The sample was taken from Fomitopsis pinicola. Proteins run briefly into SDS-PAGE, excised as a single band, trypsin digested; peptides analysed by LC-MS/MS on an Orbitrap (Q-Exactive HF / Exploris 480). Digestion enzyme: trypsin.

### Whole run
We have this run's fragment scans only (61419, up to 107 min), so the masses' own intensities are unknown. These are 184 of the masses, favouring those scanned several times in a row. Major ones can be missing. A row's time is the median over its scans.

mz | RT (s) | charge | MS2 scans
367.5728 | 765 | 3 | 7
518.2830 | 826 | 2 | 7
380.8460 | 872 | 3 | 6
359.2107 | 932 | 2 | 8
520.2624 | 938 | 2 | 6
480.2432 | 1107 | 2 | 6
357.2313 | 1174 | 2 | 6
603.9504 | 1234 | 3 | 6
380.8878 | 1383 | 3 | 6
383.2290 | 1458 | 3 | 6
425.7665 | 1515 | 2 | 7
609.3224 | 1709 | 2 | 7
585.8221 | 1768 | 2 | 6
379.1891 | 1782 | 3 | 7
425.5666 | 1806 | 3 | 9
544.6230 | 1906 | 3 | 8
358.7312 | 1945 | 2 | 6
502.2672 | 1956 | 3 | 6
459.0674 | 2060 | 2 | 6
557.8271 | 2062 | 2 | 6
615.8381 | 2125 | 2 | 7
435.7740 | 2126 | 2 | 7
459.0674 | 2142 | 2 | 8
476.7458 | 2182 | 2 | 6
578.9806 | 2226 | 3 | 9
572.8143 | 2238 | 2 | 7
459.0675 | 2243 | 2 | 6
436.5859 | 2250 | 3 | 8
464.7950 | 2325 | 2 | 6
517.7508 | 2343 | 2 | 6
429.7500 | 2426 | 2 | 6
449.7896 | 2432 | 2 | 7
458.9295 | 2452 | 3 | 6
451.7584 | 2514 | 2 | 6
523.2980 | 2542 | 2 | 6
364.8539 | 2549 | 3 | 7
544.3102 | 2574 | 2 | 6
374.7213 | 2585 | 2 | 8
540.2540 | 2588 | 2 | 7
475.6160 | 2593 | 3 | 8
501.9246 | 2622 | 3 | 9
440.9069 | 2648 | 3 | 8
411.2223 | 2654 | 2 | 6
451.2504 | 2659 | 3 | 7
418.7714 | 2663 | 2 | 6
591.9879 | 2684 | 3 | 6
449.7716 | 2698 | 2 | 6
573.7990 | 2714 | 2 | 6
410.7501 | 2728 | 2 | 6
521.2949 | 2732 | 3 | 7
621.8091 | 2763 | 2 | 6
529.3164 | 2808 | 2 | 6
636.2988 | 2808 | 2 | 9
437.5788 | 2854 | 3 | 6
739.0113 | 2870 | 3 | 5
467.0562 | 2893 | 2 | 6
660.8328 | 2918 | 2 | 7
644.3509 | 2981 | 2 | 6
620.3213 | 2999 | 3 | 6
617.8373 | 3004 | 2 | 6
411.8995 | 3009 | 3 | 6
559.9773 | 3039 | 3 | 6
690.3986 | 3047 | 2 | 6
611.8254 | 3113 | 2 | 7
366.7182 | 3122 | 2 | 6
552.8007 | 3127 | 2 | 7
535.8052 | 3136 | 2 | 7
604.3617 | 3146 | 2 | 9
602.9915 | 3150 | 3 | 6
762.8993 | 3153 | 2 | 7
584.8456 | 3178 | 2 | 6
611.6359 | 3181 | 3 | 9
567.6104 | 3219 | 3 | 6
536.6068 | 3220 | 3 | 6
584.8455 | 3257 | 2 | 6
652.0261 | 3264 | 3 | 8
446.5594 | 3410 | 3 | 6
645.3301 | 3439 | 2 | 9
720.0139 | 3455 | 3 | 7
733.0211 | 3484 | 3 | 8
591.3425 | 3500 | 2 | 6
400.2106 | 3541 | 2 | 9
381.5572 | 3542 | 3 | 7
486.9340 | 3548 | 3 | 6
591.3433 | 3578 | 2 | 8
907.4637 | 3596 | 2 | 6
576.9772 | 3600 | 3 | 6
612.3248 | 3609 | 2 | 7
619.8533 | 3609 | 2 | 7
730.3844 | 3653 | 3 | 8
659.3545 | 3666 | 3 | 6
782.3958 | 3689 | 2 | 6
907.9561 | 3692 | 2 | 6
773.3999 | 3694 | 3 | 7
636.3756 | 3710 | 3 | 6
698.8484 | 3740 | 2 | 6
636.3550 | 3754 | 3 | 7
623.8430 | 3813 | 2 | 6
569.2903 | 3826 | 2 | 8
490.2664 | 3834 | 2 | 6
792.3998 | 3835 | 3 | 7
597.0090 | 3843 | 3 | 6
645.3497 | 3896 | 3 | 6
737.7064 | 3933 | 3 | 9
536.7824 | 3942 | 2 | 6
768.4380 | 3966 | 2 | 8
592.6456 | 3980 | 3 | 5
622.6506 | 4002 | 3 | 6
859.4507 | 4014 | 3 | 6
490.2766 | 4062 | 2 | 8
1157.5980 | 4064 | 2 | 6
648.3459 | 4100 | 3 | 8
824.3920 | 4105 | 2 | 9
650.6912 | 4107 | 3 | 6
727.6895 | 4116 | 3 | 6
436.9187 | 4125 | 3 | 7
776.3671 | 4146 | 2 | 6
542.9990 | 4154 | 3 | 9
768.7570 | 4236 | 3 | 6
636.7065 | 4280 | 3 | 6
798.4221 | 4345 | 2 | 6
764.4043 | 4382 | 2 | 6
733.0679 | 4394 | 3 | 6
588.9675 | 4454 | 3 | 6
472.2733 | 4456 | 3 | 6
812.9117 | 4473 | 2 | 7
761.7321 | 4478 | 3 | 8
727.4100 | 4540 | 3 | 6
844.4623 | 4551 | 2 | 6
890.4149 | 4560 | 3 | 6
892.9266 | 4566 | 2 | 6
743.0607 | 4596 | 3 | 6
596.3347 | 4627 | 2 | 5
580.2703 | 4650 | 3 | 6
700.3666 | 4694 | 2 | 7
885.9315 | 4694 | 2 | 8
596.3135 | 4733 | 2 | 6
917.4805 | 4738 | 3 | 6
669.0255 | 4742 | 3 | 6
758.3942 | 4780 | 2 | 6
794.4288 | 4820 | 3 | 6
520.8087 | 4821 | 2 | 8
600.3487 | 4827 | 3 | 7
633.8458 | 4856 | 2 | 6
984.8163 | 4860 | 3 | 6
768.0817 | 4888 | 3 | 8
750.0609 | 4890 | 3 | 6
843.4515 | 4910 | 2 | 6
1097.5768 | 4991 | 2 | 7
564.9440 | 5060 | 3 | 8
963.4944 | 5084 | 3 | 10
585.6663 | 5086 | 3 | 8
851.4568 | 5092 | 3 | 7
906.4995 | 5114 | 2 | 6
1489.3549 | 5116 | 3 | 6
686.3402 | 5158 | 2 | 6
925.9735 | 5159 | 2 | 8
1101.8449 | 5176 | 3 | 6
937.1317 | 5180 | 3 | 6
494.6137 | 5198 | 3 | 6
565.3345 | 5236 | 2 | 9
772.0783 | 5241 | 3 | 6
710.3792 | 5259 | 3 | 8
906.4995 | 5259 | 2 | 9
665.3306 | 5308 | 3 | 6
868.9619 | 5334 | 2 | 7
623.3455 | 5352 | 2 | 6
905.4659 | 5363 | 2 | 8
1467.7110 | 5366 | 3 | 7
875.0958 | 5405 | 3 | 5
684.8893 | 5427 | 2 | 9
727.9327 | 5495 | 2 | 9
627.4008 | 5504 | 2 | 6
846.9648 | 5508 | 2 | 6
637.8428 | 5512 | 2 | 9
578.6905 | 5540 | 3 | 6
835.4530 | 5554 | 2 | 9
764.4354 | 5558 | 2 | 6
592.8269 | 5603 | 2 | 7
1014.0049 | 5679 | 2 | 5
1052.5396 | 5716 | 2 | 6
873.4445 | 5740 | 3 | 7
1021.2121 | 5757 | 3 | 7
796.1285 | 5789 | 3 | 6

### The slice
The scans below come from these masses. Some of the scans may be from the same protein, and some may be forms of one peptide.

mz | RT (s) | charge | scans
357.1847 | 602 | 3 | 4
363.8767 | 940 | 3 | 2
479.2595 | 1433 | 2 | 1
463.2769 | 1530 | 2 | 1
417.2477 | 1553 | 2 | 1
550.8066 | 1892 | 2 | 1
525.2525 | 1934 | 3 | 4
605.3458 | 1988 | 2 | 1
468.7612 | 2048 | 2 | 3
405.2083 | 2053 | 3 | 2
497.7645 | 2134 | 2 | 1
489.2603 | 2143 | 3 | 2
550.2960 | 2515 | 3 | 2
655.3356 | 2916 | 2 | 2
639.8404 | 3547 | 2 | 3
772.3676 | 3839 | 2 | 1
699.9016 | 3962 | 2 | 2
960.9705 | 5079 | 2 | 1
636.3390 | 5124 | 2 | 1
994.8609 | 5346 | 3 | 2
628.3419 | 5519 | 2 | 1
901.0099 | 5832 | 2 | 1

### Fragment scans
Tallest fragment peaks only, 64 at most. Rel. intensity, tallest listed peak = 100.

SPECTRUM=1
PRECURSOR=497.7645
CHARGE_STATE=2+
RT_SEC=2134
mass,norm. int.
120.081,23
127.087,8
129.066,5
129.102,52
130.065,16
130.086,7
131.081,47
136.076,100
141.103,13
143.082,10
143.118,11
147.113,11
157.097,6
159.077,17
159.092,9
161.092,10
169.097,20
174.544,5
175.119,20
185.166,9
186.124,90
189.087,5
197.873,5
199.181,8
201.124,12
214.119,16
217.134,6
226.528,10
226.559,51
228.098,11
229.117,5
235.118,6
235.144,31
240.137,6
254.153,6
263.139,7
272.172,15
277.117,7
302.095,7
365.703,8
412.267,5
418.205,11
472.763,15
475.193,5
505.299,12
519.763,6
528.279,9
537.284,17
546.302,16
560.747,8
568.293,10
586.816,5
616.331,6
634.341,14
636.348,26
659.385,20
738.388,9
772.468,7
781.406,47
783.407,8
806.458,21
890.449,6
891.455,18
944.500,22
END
Peptide call: NVFESGTLK - very strong, 98%
Fragment annotation: 147.113 y1, 505.299 y5, 634.341 y6, 781.406 y7, 214.119 b2, 129.102 y1-18, 130.086 y1-17, 201.124 y4-17^2, 616.331 y6-18, 186.124 a2, 120.081 immonium F
Further peaks fit a co-eluting peptide: SAYVEGDILKNER, charge 3, m/z 498.59; its peaks: 159.077 b2, 175.119 y1, 418.205 y3, 546.302 y4, 659.385 y5, 772.468 y6

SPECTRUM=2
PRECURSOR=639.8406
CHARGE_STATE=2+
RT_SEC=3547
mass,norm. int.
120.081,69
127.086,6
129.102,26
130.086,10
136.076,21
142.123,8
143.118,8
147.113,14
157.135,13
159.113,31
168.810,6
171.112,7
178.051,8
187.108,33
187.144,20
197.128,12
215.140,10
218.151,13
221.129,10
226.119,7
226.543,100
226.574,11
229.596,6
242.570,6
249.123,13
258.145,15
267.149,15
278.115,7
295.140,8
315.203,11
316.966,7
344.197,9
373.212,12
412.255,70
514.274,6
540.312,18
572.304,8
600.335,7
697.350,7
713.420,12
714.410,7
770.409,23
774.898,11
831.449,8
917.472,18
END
Peptide call: LTFFETGAPPAK - very strong, 99%
Fragment annotation: 147.113 y1, 218.151 y2, 315.203 y3, 412.255 y4, 540.312 y6, 770.409 y8, 917.472 y9, 215.140 b2, 129.102 y1-18, 130.086 y1-17, 197.128 b2-18, 344.197 b3-18, 187.144 a2, 226.119 internal-GAP, 120.081 immonium F

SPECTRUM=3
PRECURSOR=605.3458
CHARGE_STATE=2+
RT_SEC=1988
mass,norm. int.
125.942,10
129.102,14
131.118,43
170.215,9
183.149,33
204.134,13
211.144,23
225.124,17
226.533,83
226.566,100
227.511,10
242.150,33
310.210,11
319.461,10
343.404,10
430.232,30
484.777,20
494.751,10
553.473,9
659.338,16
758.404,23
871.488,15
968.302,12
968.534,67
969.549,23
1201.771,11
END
Peptide call: LQPLVTQPEGK - very strong, 99%
Fragment annotation: 204.134 y2, 430.232 y4, 659.338 y6, 758.404 y7, 871.488 y8, 968.534 y9, 484.777 y9^2, 242.150 b2, 129.102 y1-18, 225.124 b2-17

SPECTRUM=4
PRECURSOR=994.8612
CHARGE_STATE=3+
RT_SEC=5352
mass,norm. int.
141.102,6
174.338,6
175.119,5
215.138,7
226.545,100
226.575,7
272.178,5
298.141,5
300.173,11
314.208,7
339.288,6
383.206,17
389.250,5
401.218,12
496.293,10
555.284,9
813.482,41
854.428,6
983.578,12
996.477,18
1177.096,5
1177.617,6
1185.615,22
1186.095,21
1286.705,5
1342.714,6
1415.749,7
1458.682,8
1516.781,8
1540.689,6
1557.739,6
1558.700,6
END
Peptide call: LWTLVPAEEKEGLTESSEAVPVIDTLR - strong, 90%
Fragment annotation: 175.119 y1, 389.250 y3, 813.482 y7, 983.578 y9, 1286.705 y12, 1415.749 y13, 1516.781 y14, 1185.615 y22^2, 300.173 b2, 401.218 b3, 1177.096 y22-17^2, 383.206 b3-18, 496.293 b4-18, 272.178 a2, 215.138 internal-TL, 298.141 internal-PAE, 314.208 internal-TLV

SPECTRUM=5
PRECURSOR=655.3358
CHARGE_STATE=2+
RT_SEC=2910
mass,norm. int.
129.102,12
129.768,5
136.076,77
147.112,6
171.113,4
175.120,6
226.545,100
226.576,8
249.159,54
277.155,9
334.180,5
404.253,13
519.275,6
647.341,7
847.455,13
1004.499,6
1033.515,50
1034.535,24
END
Peptide call: YLGESLQDGSLK - very strong, 99%
Fragment annotation: 147.112 y1, 404.253 y4, 519.275 y5, 647.341 y6, 847.455 y8, 1033.515 y10, 277.155 b2, 334.180 b3, 129.102 y1-18, 249.159 a2, 171.113 internal-LG, 136.076 immonium Y

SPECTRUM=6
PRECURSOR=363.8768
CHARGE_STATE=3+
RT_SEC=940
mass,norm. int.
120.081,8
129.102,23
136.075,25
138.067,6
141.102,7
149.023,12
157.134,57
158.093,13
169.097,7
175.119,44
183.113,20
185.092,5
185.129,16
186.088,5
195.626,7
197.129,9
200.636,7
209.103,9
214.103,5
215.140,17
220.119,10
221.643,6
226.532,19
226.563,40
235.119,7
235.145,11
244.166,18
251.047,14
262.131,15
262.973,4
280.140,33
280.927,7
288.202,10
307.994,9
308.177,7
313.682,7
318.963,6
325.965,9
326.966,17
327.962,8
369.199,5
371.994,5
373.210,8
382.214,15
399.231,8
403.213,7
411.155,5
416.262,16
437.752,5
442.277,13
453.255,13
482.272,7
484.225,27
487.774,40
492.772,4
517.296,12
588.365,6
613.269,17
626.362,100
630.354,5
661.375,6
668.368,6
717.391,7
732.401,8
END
Peptide call: ALAAHPSPAVR - very strong, 99%
Fragment annotation: 175.119 y1, 442.277 y4, 221.643 y4^2, 626.362 y6, 313.682 y6^2, 382.214 y7^2, 453.255 y9^2, 185.129 b2, 158.093 y1-17, 157.134 a2, 280.140 internal-AAH

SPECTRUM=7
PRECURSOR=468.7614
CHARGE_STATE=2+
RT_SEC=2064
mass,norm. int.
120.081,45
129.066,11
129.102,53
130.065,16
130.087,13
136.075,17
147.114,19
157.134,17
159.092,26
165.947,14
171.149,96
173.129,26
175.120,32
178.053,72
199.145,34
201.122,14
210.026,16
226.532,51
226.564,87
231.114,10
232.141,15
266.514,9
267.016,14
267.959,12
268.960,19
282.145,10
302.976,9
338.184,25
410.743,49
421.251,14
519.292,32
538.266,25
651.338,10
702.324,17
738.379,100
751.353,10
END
Peptide call: VVSIAEYR - very strong, 99%
Fragment annotation: 175.120 y1, 338.184 y2, 538.266 y4, 738.379 y6, 199.145 b2, 171.149 a2, 136.075 immonium Y

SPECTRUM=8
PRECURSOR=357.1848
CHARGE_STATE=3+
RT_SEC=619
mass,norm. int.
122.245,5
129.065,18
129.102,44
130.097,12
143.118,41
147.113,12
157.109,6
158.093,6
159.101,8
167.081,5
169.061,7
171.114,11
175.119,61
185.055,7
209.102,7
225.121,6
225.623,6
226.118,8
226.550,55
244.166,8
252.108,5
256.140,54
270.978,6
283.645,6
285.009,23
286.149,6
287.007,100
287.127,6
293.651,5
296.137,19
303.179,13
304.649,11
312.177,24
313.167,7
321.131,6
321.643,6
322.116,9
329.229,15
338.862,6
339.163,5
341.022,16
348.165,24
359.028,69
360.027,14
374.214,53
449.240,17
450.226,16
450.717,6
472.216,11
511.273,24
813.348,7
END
Peptide call: GLAGGQHHHR - very strong, 99%
Fragment annotation: 175.119 y1, 312.177 y2, 449.240 y3, 225.121 y3^2, 293.651 y4^2, 450.226 y8^2, 171.114 b2, 157.109 y1-18, 158.093 y1-17, 143.118 a2

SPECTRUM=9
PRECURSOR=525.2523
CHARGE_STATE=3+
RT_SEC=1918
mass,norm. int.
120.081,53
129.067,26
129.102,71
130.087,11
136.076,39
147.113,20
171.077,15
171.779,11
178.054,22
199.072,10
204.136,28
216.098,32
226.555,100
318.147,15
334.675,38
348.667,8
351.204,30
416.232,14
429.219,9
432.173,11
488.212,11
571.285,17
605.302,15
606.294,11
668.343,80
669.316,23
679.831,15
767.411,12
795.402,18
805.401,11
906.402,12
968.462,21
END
Peptide call: TNFDKYHPGYFGK - very strong, 99%
Fragment annotation: 147.113 y1, 204.136 y2, 351.204 y3, 571.285 y5, 668.343 y6, 334.675 y6^2, 805.401 y7, 968.462 y8, 679.831 y11^2, 216.098 b2, 606.294 b5, 906.402 b7, 129.102 y1-18, 130.087 y1-17, 199.072 b2-17, 318.147 internal-PGY, 120.081 immonium F, 136.076 immonium Y

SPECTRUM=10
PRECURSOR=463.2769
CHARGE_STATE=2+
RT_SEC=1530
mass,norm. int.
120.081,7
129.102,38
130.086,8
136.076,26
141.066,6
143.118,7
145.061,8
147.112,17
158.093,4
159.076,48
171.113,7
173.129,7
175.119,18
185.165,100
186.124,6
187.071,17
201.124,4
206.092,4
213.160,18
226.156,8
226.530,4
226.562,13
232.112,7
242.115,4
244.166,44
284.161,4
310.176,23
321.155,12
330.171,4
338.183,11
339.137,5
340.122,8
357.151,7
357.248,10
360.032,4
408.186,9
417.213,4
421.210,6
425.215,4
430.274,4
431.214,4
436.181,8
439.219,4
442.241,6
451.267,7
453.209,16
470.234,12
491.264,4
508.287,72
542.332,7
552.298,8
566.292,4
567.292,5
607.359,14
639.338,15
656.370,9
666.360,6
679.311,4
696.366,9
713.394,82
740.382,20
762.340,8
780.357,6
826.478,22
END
Peptide call: VLGNGQLPK - very strong, 99%
Fragment annotation: 147.112 y1, 244.166 y2, 357.248 y3, 542.332 y5, 656.370 y6, 713.394 y7, 826.478 y8, 213.160 b2, 129.102 y1-18, 130.086 y1-17, 226.156 y2-18, 639.338 y6-17, 696.366 y7-17, 185.165 a2, 357.151 internal-GNGQ

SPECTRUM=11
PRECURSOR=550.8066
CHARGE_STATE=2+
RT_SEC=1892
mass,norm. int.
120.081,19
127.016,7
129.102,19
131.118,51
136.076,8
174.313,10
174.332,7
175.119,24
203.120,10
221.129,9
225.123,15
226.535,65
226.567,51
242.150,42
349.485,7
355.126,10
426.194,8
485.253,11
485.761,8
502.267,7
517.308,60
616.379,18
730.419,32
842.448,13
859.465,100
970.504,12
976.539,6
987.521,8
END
Peptide call: LQENVGALTR - very strong, 99%
Fragment annotation: 175.119 y1, 517.308 y5, 616.379 y6, 730.419 y7, 859.465 y8, 987.521 y9, 242.150 b2, 970.504 y9-17, 485.253 y9-18^2, 225.123 b2-17

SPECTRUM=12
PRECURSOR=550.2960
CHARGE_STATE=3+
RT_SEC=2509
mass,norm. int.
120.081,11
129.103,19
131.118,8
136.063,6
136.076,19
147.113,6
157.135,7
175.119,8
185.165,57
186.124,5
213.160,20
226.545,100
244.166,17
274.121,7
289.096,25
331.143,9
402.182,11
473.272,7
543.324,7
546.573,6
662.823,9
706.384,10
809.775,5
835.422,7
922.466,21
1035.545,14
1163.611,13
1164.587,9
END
Peptide call: IVLC[Carbamidomethyl]GAISEYNGKPK - very strong, 99%
Fragment annotation: 147.113 y1, 244.166 y2, 543.324 y5, 706.384 y6, 835.422 y7, 922.466 y8, 1035.545 y9, 1163.611 y11, 213.160 b2, 129.103 y1-18, 185.165 a2, 186.124 internal-GK, 274.121 internal-LC[Carbamidomethyl], 289.096 internal-C[Carbamidomethyl]GA, 331.143 internal-LC[Carbamidomethyl]G, 402.182 internal-LC[Carbamidomethyl]GA, 136.076 immonium Y

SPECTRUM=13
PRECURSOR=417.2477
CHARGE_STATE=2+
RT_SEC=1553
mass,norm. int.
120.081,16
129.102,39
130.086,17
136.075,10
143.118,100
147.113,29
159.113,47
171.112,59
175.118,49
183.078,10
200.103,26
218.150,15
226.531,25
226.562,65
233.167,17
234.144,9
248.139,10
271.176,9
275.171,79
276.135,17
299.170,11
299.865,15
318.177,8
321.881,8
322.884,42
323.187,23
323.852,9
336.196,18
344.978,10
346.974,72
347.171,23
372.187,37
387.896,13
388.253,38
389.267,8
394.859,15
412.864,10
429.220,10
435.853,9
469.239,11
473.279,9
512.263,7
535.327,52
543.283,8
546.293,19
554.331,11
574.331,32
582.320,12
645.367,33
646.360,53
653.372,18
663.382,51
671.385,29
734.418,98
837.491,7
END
Peptide call: VAQFIGAK - very strong, 99%
Fragment annotation: 147.113 y1, 218.150 y2, 275.171 y3, 388.253 y4, 535.327 y5, 663.382 y6, 734.418 y7, 171.112 b2, 299.170 b3, 129.102 y1-18, 130.086 y1-17, 646.360 y6-17, 143.118 a2, 271.176 a3, 200.103 internal-AQ, 248.139 internal-QF-28, 276.135 internal-QF, 347.171 internal-AQF, 120.081 immonium F
Further peaks fit a co-eluting peptide: KADGPLPTANIR, charge 3, m/z 418.24; its peaks: 175.118 y1, 372.187 b4, 469.239 b5, 473.279 y4, 574.331 y5, 582.320 b6, 671.385 y6

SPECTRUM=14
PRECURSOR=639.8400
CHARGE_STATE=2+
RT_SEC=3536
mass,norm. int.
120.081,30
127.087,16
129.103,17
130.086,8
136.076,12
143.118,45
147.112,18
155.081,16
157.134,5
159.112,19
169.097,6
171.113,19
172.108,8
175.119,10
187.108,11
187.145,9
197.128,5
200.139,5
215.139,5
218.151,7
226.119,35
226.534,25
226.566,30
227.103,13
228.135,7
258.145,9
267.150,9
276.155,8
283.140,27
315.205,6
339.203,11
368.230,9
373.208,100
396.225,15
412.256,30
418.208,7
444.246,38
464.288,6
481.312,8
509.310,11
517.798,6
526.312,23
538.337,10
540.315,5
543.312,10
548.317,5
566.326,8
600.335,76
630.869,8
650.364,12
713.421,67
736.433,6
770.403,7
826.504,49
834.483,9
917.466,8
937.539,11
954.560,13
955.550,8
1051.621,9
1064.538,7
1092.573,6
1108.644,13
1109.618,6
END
The same precursor as scan 2 and at about the same time. The peaks in common include scan 2's b2, y1, y2, y3, y4, y6, y8 and y9.
Peptide call: LTFFETGAPPAK - strong, 90%
Fragment annotation: 147.112 y1, 218.151 y2, 315.205 y3, 412.256 y4, 540.315 y6, 770.403 y8, 917.466 y9, 1064.538 y10, 215.139 b2, 129.103 y1-18, 130.086 y1-17, 200.139 y2-18, 197.128 b2-18, 187.145 a2, 120.081 immonium F
Further peaks fit a co-eluting peptide: GLGPQLIGVAPEK, charge 2, m/z 639.87; its peaks: 171.113 b2, 228.135 b3, 276.155 y2, 373.208 y3, 444.246 y4, 543.312 y5, 566.326 b6, 600.335 y6, 713.421 y7, 736.433 b8, 826.504 y8, 954.560 y9

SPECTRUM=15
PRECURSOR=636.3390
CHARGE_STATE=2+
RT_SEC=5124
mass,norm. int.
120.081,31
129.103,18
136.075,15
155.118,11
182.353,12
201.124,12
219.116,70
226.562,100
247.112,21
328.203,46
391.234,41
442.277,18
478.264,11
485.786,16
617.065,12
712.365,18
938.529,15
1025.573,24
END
Peptide call: M[Oxidation]VSLISFSPFK - very strong, 99%
Fragment annotation: 391.234 y3, 478.264 y4, 712.365 y6, 938.529 y8, 1025.573 y9, 247.112 b2, 129.103 y1-18, 219.116 a2, 201.124 internal-SL, 120.081 immonium F

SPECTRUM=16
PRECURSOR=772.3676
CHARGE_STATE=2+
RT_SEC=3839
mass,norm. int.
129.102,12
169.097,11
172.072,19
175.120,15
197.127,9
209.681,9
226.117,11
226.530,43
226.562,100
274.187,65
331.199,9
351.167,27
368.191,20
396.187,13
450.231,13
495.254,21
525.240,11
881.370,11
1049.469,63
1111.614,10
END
Peptide call: unassigned

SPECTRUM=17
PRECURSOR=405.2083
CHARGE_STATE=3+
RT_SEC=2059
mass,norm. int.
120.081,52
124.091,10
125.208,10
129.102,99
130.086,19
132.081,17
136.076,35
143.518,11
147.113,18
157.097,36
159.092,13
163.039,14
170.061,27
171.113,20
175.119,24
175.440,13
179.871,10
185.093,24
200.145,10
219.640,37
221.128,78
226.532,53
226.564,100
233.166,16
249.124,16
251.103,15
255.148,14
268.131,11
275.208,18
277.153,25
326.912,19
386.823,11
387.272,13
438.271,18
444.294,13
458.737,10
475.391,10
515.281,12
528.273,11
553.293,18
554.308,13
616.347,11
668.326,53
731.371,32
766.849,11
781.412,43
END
Peptide call: SPTFLDDYKK - very strong, 99%
Fragment annotation: 147.113 y1, 275.208 y2, 438.271 y3, 219.640 y3^2, 553.293 y4, 277.153 y4^2, 668.326 y5, 781.412 y6, 185.093 b2, 129.102 y1-18, 130.086 y1-17, 268.131 b3-18, 157.097 a2, 120.081 immonium F, 136.076 immonium Y

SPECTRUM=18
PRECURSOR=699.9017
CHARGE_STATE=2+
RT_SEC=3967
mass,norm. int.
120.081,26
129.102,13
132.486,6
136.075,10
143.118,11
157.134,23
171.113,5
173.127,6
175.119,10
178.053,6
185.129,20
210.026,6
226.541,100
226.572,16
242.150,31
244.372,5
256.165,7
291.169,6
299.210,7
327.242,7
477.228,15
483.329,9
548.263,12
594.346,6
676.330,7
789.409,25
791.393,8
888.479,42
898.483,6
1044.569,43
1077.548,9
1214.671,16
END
Peptide call: ALGLGVVIQAGEGSK - very strong, 99%
Fragment annotation: 291.169 y3, 477.228 y5, 548.263 y6, 676.330 y7, 789.409 y8, 888.479 y9, 1044.569 y11, 1214.671 y13, 185.129 b2, 242.150 b3, 129.102 y1-18, 157.134 a2, 143.118 internal-LG-28, 171.113 internal-LG, 256.165 internal-GVV

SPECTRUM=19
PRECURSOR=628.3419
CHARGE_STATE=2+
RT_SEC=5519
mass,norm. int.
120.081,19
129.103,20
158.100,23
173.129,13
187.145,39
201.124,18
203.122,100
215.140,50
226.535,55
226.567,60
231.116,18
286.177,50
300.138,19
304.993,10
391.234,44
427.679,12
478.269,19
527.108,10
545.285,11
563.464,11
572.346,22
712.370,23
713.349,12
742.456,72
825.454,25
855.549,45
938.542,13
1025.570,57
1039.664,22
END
Relative to scan 15, this peptide measures about 15.99 Da lighter. Recurring here: scan 15's y3, y4, y6, y8 and y9. Shifted by that mass: scan 15's b2 to 231.116.
Peptide call: MVSLISFSPFK - very strong, 99%
Fragment annotation: 391.234 y3, 478.269 y4, 712.370 y6, 825.454 y7, 938.542 y8, 1025.570 y9, 231.116 b2, 129.103 y1-18, 300.138 b3-18, 203.122 a2, 120.081 immonium F
Further peaks fit a co-eluting peptide: TLAILGLGGIGLR, charge 2, m/z 627.40; its peaks: 215.140 b2, 286.177 b3, 742.456 y8, 855.549 y9, 1039.664 y11

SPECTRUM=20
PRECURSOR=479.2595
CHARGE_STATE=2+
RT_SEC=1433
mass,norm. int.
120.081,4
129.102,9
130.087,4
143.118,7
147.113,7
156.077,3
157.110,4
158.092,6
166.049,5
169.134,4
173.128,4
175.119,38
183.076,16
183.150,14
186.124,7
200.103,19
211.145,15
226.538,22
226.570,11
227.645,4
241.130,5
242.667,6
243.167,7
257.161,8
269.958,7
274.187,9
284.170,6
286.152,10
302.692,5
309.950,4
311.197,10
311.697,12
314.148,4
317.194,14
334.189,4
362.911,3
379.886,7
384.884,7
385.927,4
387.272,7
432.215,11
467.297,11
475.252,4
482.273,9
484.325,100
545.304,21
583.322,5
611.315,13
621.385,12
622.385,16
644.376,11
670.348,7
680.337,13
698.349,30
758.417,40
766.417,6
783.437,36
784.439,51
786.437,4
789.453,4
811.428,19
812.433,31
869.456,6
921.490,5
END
Peptide call: AQNVLDAAR - very strong, 99%
Fragment annotation: 175.119 y1, 317.194 y3, 545.304 y5, 644.376 y6, 758.417 y7, 200.103 b2, 314.148 b3, 157.110 y1-18, 158.092 y1-17, 869.456 y8-17, 183.076 b2-17, 286.152 a3
Further peaks fit a co-eluting peptide: REPVESIHPIVR, charge 3, m/z 477.94; its peaks: 274.187 y2, 387.272 y3, 482.273 b4, 484.325 y4, 611.315 b5, 621.385 y5, 698.349 b6, 811.428 b7

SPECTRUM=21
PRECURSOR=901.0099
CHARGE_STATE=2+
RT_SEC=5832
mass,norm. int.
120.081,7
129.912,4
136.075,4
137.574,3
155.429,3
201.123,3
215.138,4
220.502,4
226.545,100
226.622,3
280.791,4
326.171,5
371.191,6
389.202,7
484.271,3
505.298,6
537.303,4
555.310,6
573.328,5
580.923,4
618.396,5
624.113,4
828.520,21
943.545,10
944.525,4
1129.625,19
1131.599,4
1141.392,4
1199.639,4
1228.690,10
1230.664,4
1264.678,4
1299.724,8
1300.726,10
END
Peptide call: STVTLAVWDPILASSIK - strong, 90%
Fragment annotation: 505.298 y5, 828.520 y8, 943.545 y9, 1129.625 y10, 1228.690 y11, 1299.724 y12, 389.202 b4, 573.328 b6, 371.191 b4-18, 484.271 b5-18, 555.310 b6-18, 326.171 internal-DPI, 1300.726 y12 isotope

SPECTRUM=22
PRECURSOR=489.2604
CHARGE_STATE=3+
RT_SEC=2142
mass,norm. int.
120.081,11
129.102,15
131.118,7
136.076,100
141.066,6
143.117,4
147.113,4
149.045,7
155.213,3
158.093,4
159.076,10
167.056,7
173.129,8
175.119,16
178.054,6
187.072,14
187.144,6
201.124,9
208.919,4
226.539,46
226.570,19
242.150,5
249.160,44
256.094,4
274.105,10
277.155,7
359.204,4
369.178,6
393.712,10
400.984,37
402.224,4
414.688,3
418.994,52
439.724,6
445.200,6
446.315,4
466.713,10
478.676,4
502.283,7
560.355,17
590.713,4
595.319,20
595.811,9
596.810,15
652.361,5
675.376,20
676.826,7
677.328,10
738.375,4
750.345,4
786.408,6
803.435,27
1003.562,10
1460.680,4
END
Relative to scan 5, the neutral mass is about 156.10 Da heavier. Shared peaks include that scan's b2. Shifted by that mass: that scan's y4 to 560.355 (y5 here), y5 to 675.376 (y6 here), y6 to 803.435 (y7 here), y8 to 1003.562 (y9 here).
Peptide call: YLGESLQDGSLKR - very strong, 99%
Fragment annotation: 175.119 y1, 560.355 y5, 675.376 y6, 803.435 y7, 402.224 y7^2, 1003.562 y9, 502.283 y9^2, 595.319 y11^2, 277.155 b2, 158.093 y1-17, 786.408 y7-17, 393.712 y7-17^2, 249.160 a2, 159.076 internal-GE-28, 173.129 internal-SL-28, 187.072 internal-GE, 201.124 internal-SL, 242.150 internal-LQ, 256.094 internal-GES-18, 274.105 internal-GES, 136.076 immonium Y

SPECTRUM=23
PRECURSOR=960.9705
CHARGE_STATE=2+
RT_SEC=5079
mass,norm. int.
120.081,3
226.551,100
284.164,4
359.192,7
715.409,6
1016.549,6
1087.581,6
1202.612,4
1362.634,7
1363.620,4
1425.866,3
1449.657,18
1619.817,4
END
Peptide call: STLGISC[Carbamidomethyl]DASDVAQDLLR - strong, 90%
Fragment annotation: 715.409 y6, 1016.549 y9, 1087.581 y10, 1202.612 y11, 1362.634 y12, 1449.657 y13, 359.192 b4, 284.164 b3-18

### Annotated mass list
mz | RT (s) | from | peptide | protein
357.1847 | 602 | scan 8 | GLAGGQHHHR | Large ribosomal subunit protein uL15/eL18 domain-containing protein (S8DIL0)
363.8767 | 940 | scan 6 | ALAAHPSPAVR | Dihydroorotate oxidase (S8FDL3)
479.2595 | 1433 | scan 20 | AQNVLDAAR | Nucleolar protein 56 (S8G535)
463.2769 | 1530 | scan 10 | VLGNGQLPK | Large ribosomal subunit protein uL15/eL18 domain-containing protein (S8DIL0)
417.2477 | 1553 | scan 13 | VAQFIGAK | Nucleolar protein 56 (S8G535)
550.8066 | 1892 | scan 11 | LQENVGALTR | Nucleolar protein 56 (S8G535)
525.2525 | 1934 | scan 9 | TNFDKYHPGYFGK | Large ribosomal subunit protein uL15/eL18 domain-containing protein (S8DIL0)
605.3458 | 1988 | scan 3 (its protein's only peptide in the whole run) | LQPLVTQPEGK | SRF-TF-domain-containing protein (A0A165LVZ0) (rests on one peptide)
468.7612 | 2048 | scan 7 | VVSIAEYR | Nucleolar protein 56 (S8G535)
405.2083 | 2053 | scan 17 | SPTFLDDYKK | Enoyl reductase (ER) domain-containing protein (S8EDX8)
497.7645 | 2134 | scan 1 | NVFESGTLK | 1-acyl-sn-glycerol-3-phosphate acyltransferase (S8E5V4)
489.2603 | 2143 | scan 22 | YLGESLQDGSLKR | Enoyl reductase (ER) domain-containing protein (S8EDX8)
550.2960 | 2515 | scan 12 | IVLC[Carbamidomethyl]GAISEYNGKPK | Enoyl reductase (ER) domain-containing protein (S8EDX8)
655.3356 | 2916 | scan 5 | YLGESLQDGSLK | Enoyl reductase (ER) domain-containing protein (S8EDX8)
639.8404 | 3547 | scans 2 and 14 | LTFFETGAPPAK | Nucleolar protein 56 (S8G535)
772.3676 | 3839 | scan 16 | not assigned | -
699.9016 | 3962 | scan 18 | ALGLGVVIQAGEGSK | Enoyl reductase (ER) domain-containing protein (S8EDX8)
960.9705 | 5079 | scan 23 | STLGISC[Carbamidomethyl]DASDVAQDLLR | Nucleolar protein 56 (S8G535)
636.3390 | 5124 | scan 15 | M[Oxidation]VSLISFSPFK | Nucleolar protein 56 (S8G535)
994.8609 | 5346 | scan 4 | LWTLVPAEEKEGLTESSEAVPVIDTLR | Large ribosomal subunit protein uL15/eL18 domain-containing protein (S8DIL0)
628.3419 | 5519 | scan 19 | MVSLISFSPFK | Nucleolar protein 56 (S8G535)
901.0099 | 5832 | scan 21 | STVTLAVWDPILASSIK | Nucleolar protein 56 (S8G535)

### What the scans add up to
- Scans 2, 7, 11, 13, 14, 15, 19, 20, 21 and 23: 8 peptides of Nucleolar protein 56 (FOMPIDRAFT_1027507, S8G535, Fomitopsis schrenkii). These scans cover residues 21-30, 45-55, 91-125, 215-222, 244-252, 274-281 and 408-419 of its 531 residues.
- Scans 4, 8, 9 and 10: 4 peptides of Large ribosomal subunit protein uL15/eL18 domain-containing protein (FOMPIDRAFT_1026549, S8DIL0, Fomitopsis schrenkii). These scans cover residues 33-55, 78-104 and 110-118 of its 147 residues.
- Scans 5, 12, 17, 18 and 22: 5 peptides of Enoyl reductase (ER) domain-containing protein (FOMPIDRAFT_1023311, S8EDX8, Fomitopsis schrenkii). These scans cover residues 75-89, 205-214, 244-258 and 291-303 of its 342 residues.